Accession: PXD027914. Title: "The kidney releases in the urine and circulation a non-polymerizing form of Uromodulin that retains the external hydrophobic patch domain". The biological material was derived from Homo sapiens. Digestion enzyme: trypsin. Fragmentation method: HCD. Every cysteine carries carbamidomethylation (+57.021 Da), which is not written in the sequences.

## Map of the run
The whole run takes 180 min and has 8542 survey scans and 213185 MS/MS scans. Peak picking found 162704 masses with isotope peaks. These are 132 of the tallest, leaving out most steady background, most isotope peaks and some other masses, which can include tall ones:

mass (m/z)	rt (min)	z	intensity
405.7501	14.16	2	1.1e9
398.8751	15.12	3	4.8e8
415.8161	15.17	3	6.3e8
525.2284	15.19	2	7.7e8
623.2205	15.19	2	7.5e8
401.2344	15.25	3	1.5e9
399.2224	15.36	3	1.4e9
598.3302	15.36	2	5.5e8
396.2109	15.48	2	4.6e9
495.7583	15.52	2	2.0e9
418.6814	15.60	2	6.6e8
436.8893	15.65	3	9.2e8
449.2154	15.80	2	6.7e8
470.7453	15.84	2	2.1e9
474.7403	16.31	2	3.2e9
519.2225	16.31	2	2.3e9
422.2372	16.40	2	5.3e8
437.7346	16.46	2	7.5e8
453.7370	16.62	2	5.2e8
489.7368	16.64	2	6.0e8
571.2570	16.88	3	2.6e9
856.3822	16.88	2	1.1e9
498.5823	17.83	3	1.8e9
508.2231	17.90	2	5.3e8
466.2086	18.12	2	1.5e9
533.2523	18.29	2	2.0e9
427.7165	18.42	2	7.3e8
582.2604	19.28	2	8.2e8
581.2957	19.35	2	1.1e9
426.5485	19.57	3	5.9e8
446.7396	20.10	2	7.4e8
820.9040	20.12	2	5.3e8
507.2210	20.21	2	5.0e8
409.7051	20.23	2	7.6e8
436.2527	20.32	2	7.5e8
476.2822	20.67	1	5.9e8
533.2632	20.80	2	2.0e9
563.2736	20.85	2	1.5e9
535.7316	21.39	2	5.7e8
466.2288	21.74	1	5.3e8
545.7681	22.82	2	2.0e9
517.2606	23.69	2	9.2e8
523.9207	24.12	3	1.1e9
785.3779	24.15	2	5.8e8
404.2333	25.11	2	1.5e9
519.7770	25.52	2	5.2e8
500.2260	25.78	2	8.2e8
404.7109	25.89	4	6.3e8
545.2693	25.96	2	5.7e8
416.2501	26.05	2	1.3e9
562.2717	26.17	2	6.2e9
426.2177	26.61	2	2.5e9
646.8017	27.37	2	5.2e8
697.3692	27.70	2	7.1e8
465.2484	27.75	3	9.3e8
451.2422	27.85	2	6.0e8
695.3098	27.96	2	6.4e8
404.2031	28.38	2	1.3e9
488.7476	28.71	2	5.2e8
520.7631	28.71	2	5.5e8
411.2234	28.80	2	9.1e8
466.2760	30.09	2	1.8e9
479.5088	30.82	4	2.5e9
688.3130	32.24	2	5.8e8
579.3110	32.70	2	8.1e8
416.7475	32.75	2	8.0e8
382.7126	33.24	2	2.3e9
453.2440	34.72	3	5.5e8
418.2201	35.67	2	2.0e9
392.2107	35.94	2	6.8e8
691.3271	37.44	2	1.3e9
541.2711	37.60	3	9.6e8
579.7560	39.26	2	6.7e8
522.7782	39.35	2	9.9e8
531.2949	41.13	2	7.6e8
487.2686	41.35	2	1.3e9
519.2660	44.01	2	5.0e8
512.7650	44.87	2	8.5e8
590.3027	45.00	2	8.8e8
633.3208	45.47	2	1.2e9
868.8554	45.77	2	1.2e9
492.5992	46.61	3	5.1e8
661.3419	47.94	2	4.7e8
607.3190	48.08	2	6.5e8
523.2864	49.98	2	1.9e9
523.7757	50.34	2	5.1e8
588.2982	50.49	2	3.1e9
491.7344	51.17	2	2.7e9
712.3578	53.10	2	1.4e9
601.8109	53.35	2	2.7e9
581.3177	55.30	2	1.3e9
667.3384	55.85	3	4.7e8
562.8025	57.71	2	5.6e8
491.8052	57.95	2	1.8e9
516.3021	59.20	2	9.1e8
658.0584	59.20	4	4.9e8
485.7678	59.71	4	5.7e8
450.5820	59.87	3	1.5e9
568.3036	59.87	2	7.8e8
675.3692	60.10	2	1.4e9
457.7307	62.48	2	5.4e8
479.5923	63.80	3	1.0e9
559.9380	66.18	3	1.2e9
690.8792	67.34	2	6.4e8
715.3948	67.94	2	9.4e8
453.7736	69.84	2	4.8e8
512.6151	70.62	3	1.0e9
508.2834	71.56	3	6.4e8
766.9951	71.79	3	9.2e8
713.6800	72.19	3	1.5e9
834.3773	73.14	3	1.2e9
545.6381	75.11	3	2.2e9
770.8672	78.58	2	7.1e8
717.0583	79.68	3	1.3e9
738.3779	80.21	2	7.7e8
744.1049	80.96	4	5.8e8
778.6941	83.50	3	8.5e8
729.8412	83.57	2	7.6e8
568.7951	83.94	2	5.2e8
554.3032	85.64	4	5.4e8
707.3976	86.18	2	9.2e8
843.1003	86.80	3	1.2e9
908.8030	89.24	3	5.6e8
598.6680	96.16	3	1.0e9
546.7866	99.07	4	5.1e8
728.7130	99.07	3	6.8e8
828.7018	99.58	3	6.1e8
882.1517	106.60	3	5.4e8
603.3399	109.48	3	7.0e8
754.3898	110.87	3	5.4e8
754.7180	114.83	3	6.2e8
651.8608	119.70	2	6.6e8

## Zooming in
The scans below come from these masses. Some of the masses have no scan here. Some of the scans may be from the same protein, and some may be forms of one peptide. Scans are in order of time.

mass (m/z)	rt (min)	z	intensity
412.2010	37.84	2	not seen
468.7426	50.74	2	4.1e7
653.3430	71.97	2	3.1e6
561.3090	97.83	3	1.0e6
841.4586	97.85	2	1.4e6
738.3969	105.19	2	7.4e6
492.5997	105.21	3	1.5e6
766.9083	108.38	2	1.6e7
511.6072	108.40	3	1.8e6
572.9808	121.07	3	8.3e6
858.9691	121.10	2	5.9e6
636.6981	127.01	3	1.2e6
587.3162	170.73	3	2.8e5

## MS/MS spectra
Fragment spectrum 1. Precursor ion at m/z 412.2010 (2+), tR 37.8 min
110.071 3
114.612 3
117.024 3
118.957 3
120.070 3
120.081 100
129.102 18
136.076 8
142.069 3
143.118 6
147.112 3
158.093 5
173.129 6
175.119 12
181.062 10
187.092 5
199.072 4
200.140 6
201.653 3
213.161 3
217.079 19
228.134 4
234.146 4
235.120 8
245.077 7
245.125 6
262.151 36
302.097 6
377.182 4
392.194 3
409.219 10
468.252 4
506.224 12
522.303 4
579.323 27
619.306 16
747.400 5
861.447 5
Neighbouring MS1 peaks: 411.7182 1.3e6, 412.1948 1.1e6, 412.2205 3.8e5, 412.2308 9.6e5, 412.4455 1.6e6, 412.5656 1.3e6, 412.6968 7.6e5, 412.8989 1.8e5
Ion assignments:
m/z 175.119: y(1)
m/z 262.151: y(2)
m/z 409.219: y(3)
m/z 522.303: y(4)
m/z 579.323: y(5)
m/z 245.077: b(2)
m/z 302.097: b(3)
m/z 158.093: y(1)-NH3
m/z 245.125: y(2)-NH3
m/z 392.194: y(3)-NH3
m/z 217.079: a(2)
m/z 120.081: immonium F
Rank 1: DEGLFSR
Est. probability: 0.98
Competing matches: none in contention

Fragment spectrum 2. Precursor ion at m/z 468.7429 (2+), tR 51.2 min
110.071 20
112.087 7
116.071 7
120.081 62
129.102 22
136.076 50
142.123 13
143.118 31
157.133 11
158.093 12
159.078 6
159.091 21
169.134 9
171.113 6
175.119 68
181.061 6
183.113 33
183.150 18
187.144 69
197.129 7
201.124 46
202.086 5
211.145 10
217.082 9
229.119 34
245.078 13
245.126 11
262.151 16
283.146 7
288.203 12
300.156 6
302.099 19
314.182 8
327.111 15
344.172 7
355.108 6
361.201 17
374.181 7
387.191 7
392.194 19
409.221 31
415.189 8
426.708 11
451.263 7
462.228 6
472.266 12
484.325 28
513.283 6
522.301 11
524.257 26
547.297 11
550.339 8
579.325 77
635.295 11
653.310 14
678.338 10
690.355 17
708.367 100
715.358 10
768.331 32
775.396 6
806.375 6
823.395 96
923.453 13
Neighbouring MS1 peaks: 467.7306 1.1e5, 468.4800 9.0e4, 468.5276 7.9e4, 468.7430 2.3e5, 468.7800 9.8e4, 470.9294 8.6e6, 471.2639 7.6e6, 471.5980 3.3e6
Relative to scan 1, the neutral mass is about 113.08 Da heavier. The peaks in common include scan 1's y(1), y(2), y(3), y(4) and y(5).
Ion assignments:
m/z 175.119: y(1)
m/z 262.151: y(2)
m/z 409.221: y(3)
m/z 522.301: y(4)
m/z 579.325: y(5)
m/z 708.367: y(6)
m/z 823.395: y(7)
m/z 229.119: b(2)
m/z 158.093: y(1)-NH3
m/z 245.126: y(2)-NH3
m/z 392.194: y(3)-NH3
m/z 690.355: y(6)-H2O
m/z 806.375: y(7)-NH3
m/z 201.124: a(2)
m/z 143.118: internal GL-CO
m/z 171.113: internal GL
m/z 217.082: internal DE-CO
m/z 245.078: internal DE
m/z 300.156: internal EGL
m/z 302.099: internal DEG
m/z 112.087: immonium R-NH3
m/z 120.081: immonium F
Rank 1: LDEGLFSR
Est. probability: 0.99
Competing matches: none in contention

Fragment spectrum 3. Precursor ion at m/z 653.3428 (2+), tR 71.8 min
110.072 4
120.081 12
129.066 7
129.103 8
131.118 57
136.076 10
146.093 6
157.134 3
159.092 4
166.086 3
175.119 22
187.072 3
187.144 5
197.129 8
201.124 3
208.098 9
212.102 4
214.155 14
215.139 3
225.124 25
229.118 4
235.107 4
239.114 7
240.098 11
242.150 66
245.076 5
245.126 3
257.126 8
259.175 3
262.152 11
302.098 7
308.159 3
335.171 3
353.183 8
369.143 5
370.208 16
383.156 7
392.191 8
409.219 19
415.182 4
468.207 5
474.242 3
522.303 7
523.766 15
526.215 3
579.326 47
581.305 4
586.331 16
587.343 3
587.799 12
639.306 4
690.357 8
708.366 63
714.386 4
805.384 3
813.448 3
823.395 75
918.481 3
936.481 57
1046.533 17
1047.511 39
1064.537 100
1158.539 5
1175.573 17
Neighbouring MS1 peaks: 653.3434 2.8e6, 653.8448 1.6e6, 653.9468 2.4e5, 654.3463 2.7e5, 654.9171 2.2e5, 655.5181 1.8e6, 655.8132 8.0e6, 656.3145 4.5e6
Compared with scan 2, the neutral mass is about 369.20 Da heavier. Shared peaks include that scan's y(1), y(2), y(3), y(4), y(5), y(6) and y(7).
Ion assignments:
m/z 175.119: y(1)
m/z 262.152: y(2)
m/z 409.219: y(3)
m/z 522.303: y(4)
m/z 579.326: y(5)
m/z 708.366: y(6)
m/z 823.395: y(7)
m/z 936.481: y(8)
m/z 1064.537: y(9)
m/z 242.150: b(2)
m/z 370.208: b(3)
m/z 245.126: y(2)-NH3
m/z 392.191: y(3)-NH3
m/z 690.357: y(6)-H2O
m/z 805.384: y(7)-H2O
m/z 1046.533: y(9)-H2O
m/z 1047.511: y(9)-NH3
m/z 523.766: y(9)-H2O^2
m/z 1175.573: y(10)-NH3
m/z 587.799: y(10)-H2O^2
m/z 225.124: b(2)-NH3
m/z 353.183: b(3)-NH3
m/z 214.155: a(2)
m/z 187.072: internal EG
m/z 201.124: internal LD-CO
m/z 229.118: internal LD
m/z 235.107: internal FS
m/z 245.076: internal DE
m/z 257.126: internal QQ
m/z 302.098: internal DEG
m/z 415.182: internal LDEG
m/z 120.081: immonium F
Rank 1: LQQLDEGLFSR
Est. probability: 0.99
Competing matches: none in contention

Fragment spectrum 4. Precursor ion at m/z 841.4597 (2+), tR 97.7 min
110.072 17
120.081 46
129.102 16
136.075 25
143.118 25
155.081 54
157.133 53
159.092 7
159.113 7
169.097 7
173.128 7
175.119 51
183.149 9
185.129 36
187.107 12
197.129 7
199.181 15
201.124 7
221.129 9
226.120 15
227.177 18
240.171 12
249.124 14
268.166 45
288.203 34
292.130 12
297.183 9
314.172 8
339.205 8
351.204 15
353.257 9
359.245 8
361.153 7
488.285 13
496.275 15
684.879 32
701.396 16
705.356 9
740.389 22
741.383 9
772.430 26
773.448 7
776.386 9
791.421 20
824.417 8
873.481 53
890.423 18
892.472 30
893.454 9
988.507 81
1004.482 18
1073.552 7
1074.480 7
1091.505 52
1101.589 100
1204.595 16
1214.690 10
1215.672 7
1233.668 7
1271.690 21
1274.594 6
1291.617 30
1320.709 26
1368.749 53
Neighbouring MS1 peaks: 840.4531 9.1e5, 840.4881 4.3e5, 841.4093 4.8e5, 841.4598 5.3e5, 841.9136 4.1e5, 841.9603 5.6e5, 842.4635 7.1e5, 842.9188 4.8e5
Ion assignments:
m/z 175.119: y(1)
m/z 288.203: y(2)
m/z 359.245: y(3)
m/z 488.285: y(4)
m/z 701.396: y(6)
m/z 772.430: y(7)
m/z 873.481: y(8)
m/z 988.507: y(9)
m/z 1101.589: y(10)
m/z 1214.690: y(11)
m/z 1271.690: y(12)
m/z 1368.749: y(13)
m/z 684.879: y(13)^2
m/z 185.129: b(2)
m/z 314.172: b(3)
m/z 740.389: y(14)-H2O^2
m/z 791.421: b(8)-H2O
m/z 892.472: b(9)-H2O
m/z 157.133: a(2)
m/z 155.081: internal PG
m/z 199.181: internal IL-CO
m/z 227.177: internal IL
m/z 268.166: internal PGI
m/z 496.275: internal PGILD
Rank 1: ALEPGILDTANVEALR
Est. probability: 0.99
Competing matches: none in contention

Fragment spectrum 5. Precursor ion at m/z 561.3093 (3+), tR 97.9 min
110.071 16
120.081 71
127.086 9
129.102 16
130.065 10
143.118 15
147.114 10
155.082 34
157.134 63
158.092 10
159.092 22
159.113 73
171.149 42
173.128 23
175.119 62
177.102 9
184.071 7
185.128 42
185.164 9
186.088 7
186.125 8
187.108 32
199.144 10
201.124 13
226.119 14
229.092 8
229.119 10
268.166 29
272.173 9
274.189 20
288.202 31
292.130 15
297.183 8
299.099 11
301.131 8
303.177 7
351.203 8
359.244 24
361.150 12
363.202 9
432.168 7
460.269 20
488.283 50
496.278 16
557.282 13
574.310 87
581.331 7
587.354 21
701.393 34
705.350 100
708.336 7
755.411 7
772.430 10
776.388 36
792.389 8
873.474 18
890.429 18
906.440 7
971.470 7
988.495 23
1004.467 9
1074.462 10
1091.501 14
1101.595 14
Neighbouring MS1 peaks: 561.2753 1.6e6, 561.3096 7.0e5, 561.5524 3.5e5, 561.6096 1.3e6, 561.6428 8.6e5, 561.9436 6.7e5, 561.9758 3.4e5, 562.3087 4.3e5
Same neutral mass as scan 4, in a different charge state and at about the same time. Shared peaks include scan 4's y(2), y(3), y(4), y(6), y(7), y(8), y(9) and y(10).
Ion assignments:
m/z 175.119: y(1)
m/z 288.202: y(2)
m/z 359.244: y(3)
m/z 488.283: y(4)
m/z 587.354: y(5)
m/z 701.393: y(6)
m/z 351.203: y(6)^2
m/z 772.430: y(7)
m/z 873.474: y(8)
m/z 988.495: y(9)
m/z 1101.595: y(10)
m/z 185.128: b(2)
m/z 581.331: b(6)
m/z 158.092: y(1)-NH3
m/z 755.411: y(7)-NH3
m/z 971.470: y(9)-NH3
m/z 157.134: a(2)
m/z 268.166: internal PGI
m/z 496.278: internal PGILD
Rank 1: ALEPGILDTANVEALR
Est. probability: 0.99
Competing matches: none in contention

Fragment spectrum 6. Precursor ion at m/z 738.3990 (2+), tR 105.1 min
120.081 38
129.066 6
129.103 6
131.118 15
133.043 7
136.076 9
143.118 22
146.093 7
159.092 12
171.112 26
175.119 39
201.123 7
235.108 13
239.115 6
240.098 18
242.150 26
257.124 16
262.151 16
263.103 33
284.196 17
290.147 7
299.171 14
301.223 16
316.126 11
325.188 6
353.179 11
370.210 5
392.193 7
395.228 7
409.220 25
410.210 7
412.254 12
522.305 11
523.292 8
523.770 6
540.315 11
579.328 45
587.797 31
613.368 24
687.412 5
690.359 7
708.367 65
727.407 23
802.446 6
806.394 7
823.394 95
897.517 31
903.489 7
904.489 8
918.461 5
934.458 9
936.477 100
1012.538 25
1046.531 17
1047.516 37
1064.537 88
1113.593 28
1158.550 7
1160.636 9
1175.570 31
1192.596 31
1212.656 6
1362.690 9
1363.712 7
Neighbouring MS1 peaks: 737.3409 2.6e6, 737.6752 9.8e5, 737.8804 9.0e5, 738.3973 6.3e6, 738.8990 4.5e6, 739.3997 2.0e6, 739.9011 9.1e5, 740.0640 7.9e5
Relative to scan 3, this peptide measures about 170.11 Da heavier. Shared peaks include scan 3's y(2), y(3), y(4), y(5), y(6), y(7), y(8) and y(9). Shifted by that mass: that scan's b(2) to 412.254 (b(4) here), b(3) to 540.315 (b(5) here).
Ion assignments:
m/z 175.119: y(1)
m/z 262.151: y(2)
m/z 409.220: y(3)
m/z 522.305: y(4)
m/z 579.328: y(5)
m/z 708.367: y(6)
m/z 823.394: y(7)
m/z 936.477: y(8)
m/z 1064.537: y(9)
m/z 1192.596: y(10)
m/z 1362.690: y(12)
m/z 171.112: b(2)
m/z 284.196: b(3)
m/z 412.254: b(4)
m/z 540.315: b(5)
m/z 392.193: y(3)-NH3
m/z 690.359: y(6)-H2O
m/z 918.461: y(8)-H2O
m/z 1046.531: y(9)-H2O
m/z 1047.516: y(9)-NH3
m/z 523.770: y(9)-H2O^2
m/z 1175.570: y(10)-NH3
m/z 587.797: y(10)-H2O^2
m/z 395.228: b(4)-NH3
m/z 523.292: b(5)-NH3
m/z 143.118: a(2)
m/z 235.108: internal FS
m/z 242.150: internal LQ
m/z 257.124: internal QQ
m/z 299.171: internal GLQ
m/z 370.210: internal LQQ
m/z 120.081: immonium F
Rank 1: LGLQQLDEGLFSR
Est. probability: 0.99
Competing matches: none in contention

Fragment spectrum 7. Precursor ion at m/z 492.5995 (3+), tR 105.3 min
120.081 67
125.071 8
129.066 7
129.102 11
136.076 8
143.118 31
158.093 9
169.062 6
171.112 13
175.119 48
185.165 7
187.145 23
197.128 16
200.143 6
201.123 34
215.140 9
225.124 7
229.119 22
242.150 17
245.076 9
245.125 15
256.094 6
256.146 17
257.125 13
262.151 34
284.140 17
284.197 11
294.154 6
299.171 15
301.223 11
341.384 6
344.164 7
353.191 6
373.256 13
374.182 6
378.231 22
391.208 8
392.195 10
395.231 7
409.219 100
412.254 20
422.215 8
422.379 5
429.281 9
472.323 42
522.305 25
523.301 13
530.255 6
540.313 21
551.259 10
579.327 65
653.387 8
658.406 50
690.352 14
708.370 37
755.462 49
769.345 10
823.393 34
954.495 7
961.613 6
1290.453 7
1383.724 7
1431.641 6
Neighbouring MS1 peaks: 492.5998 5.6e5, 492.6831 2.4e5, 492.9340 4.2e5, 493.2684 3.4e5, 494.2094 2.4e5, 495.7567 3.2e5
The same neutral mass as scan 6, at another charge and at about the same time. The peaks in common include scan 6's b(5), y(1), y(2), y(3), y(4), y(5), y(6) and y(7).
Ion assignments:
m/z 175.119: y(1)
m/z 262.151: y(2)
m/z 409.219: y(3)
m/z 522.305: y(4)
m/z 579.327: y(5)
m/z 708.370: y(6)
m/z 823.393: y(7)
m/z 171.112: b(2)
m/z 284.197: b(3)
m/z 412.254: b(4)
m/z 540.313: b(5)
m/z 954.495: b(9)
m/z 158.093: y(1)-NH3
m/z 245.125: y(2)-NH3
m/z 391.208: y(3)-H2O
m/z 392.195: y(3)-NH3
m/z 690.352: y(6)-H2O
m/z 395.231: b(4)-NH3
m/z 143.118: a(2)
m/z 201.123: internal LD-CO
m/z 229.119: internal LD
m/z 242.150: internal LQ
m/z 245.076: internal DE
m/z 257.125: internal QQ
m/z 299.171: internal GLQ
m/z 120.081: immonium F
Rank 1: LGLQQLDEGLFSR
Est. probability: 0.99
Competing matches: none in contention

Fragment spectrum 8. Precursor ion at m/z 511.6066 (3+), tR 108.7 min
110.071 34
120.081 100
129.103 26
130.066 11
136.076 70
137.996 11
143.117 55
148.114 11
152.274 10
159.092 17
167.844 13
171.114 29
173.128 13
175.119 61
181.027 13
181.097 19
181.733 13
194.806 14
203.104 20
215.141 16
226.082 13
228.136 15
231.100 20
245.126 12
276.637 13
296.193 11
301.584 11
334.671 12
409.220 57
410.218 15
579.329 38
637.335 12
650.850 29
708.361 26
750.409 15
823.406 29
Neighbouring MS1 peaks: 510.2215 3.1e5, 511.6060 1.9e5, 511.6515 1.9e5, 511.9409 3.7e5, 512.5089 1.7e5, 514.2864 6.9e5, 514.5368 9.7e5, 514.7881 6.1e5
Against scan 6, the neutral mass is about 57.01 Da heavier. Recurring here: scan 6's y(1), y(3), y(5), y(6) and y(7).
Ion assignments:
m/z 175.119: y(1)
m/z 409.220: y(3)
m/z 579.329: y(5)
m/z 708.361: y(6)
m/z 823.406: y(7)
m/z 171.114: b(2)
m/z 228.136: b(3)
m/z 245.126: y(2)-NH3
m/z 143.117: a(2)
m/z 120.081: immonium F
Rank 1: GLGLQQLDEGLFSR
Est. probability: 0.99
Competing matches: none in contention

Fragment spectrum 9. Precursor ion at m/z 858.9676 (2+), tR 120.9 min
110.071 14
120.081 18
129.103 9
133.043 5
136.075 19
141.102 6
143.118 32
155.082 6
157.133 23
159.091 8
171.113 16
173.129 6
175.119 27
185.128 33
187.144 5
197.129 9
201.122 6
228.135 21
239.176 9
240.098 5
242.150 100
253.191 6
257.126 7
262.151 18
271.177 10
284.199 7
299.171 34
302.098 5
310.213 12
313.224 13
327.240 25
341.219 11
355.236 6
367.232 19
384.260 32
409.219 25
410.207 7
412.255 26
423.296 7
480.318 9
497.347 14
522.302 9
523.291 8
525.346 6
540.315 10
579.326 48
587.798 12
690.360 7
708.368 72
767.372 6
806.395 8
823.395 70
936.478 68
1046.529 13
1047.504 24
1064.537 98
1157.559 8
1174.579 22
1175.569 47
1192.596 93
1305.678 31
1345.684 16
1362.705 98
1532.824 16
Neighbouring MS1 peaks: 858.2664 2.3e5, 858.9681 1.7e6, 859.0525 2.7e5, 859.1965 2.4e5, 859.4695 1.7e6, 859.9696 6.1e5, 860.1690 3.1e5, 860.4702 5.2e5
Relative to scan 8, this peptide measures about 184.12 Da heavier. Shared peaks include that scan's y(1), y(3), y(5), y(6) and y(7). Moved by the same mass: that scan's b(2) to 355.236 (b(4) here), b(3) to 412.255 (b(5) here).
Ion assignments:
m/z 175.119: y(1)
m/z 262.151: y(2)
m/z 409.219: y(3)
m/z 522.302: y(4)
m/z 579.326: y(5)
m/z 708.368: y(6)
m/z 823.395: y(7)
m/z 936.478: y(8)
m/z 1064.537: y(9)
m/z 1192.596: y(10)
m/z 1305.678: y(11)
m/z 1362.705: y(12)
m/z 185.128: b(2)
m/z 242.150: b(3)
m/z 355.236: b(4)
m/z 412.255: b(5)
m/z 690.360: y(6)-H2O
m/z 1046.529: y(9)-H2O
m/z 1047.504: y(9)-NH3
m/z 1174.579: y(10)-H2O
m/z 1175.569: y(10)-NH3
m/z 587.798: y(10)-H2O^2
m/z 1345.684: y(12)-NH3
m/z 157.133: a(2)
m/z 327.240: a(4)
m/z 384.260: a(5)
m/z 143.118: internal GL-CO
m/z 171.113: internal GL
m/z 228.135: internal GLG
m/z 257.126: internal QQ
m/z 284.199: internal LGL
m/z 299.171: internal GLQ
m/z 302.098: internal DEG
m/z 341.219: internal GLGL
m/z 120.081: immonium F
Rank 1: LAGLGLQQLDEGLFSR
Est. probability: 0.99
Competing matches: none in contention

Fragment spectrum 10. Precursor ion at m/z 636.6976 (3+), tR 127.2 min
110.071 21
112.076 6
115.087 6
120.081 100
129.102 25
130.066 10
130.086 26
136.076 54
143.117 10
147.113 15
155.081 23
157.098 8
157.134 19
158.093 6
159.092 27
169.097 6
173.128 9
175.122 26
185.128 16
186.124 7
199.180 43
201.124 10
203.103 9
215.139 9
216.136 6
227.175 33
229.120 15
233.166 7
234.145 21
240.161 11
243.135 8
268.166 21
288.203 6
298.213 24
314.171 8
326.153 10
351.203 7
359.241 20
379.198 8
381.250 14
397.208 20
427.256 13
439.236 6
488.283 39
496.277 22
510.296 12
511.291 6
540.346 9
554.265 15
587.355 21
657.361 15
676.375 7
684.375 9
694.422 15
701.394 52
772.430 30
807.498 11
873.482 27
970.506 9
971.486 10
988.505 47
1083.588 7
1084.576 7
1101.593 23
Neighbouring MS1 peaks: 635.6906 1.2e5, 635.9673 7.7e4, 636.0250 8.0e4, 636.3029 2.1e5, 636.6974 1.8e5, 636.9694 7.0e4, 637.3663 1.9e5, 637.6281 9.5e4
Against scan 5, this peptide measures about 226.16 Da heavier. Recurring here: scan 5's y(4), y(5), y(6), y(6)^2, y(7), y(8), y(9) and y(10). Moved by the same mass: scan 5's b(6) to 807.498 (b(8) here).
Ion assignments:
m/z 175.122: y(1)
m/z 288.203: y(2)
m/z 359.241: y(3)
m/z 488.283: y(4)
m/z 587.355: y(5)
m/z 701.394: y(6)
m/z 351.203: y(6)^2
m/z 772.430: y(7)
m/z 873.482: y(8)
m/z 988.505: y(9)
m/z 1101.593: y(10)
m/z 227.175: b(2)
m/z 298.213: b(3)
m/z 540.346: b(5)
m/z 694.422: b(7)
m/z 807.498: b(8)
m/z 158.093: y(1)-NH3
m/z 684.375: y(6)-NH3
m/z 970.506: y(9)-H2O
m/z 971.486: y(9)-NH3
m/z 1083.588: y(10)-H2O
m/z 1084.576: y(10)-NH3
m/z 676.375: y(13)-NH3^2
m/z 199.180: a(2)
m/z 155.081: internal PG
m/z 157.134: internal LA-CO
m/z 185.128: internal LA
m/z 201.124: internal LD-CO
m/z 215.139: internal LE-CO
m/z 229.120: internal LD
m/z 243.135: internal LE
m/z 268.166: internal PGI
m/z 314.171: internal ALE
m/z 381.250: internal PGIL
m/z 397.208: internal LEPG
m/z 427.256: internal LALE
m/z 496.277: internal PGILD
Rank 1: LLALEPGILDTANVEALR
Est. probability: 0.99
Competing matches: none in contention

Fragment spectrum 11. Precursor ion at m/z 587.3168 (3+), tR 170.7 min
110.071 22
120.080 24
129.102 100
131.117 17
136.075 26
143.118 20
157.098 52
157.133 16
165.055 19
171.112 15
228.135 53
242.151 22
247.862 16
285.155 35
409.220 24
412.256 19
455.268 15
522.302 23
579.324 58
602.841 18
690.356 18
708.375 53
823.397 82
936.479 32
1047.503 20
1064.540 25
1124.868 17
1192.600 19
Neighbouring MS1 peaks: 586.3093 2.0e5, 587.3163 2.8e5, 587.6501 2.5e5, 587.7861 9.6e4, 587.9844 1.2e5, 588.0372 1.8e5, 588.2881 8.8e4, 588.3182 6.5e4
Compared with scan 9, the neutral mass is about 43.01 Da heavier. The peaks in common include scan 9's y(3), y(4), y(5), y(6), y(7), y(8), y(9) and y(10). Moved by the same mass: scan 9's b(2) to 228.135, b(3) to 285.155, b(5) to 455.268.
Ion assignments:
m/z 409.220: y(3)
m/z 522.302: y(4)
m/z 579.324: y(5)
m/z 708.375: y(6)
m/z 823.397: y(7)
m/z 936.479: y(8)
m/z 1064.540: y(9)
m/z 1192.600: y(10)
m/z 157.098: b(1)
m/z 228.135: b(2)
m/z 285.155: b(3)
m/z 455.268: b(5)
m/z 690.356: y(6)-H2O
m/z 1047.503: y(9)-NH3
m/z 129.102: a(1)
m/z 143.118: internal GL-CO
m/z 171.112: internal GL
m/z 242.151: internal LQ
m/z 412.256: internal LGLQ
m/z 120.080: immonium F
Rank 1: [Carbamyl]-LAGLGLQQLDEGLFSR
Est. probability: 0.85
Competing matches: none in contention

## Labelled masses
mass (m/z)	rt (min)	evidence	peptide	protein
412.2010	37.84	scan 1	DEGLFSR	VASN
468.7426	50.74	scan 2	LDEGLFSR	VASN
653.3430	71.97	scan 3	LQQLDEGLFSR	VASN
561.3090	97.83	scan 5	ALEPGILDTANVEALR	VASN
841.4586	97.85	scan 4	ALEPGILDTANVEALR	VASN
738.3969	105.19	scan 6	LGLQQLDEGLFSR	VASN
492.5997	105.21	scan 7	LGLQQLDEGLFSR	VASN
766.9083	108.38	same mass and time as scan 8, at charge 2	GLGLQQLDEGLFSR	VASN
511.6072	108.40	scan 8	GLGLQQLDEGLFSR	VASN
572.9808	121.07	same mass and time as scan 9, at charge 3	LAGLGLQQLDEGLFSR	VASN
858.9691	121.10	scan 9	LAGLGLQQLDEGLFSR	VASN
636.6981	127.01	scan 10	LLALEPGILDTANVEALR	VASN
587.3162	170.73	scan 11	[Carbamyl]-LAGLGLQQLDEGLFSR	VASN

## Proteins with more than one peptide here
- Scans 1, 2, 3, 4, 5, 6, 7, 8, 9, 10 and 11: 8 peptides of Vasorin (VASN, Q6EMK4). These scans cover residues 181-214 of its 673 residues.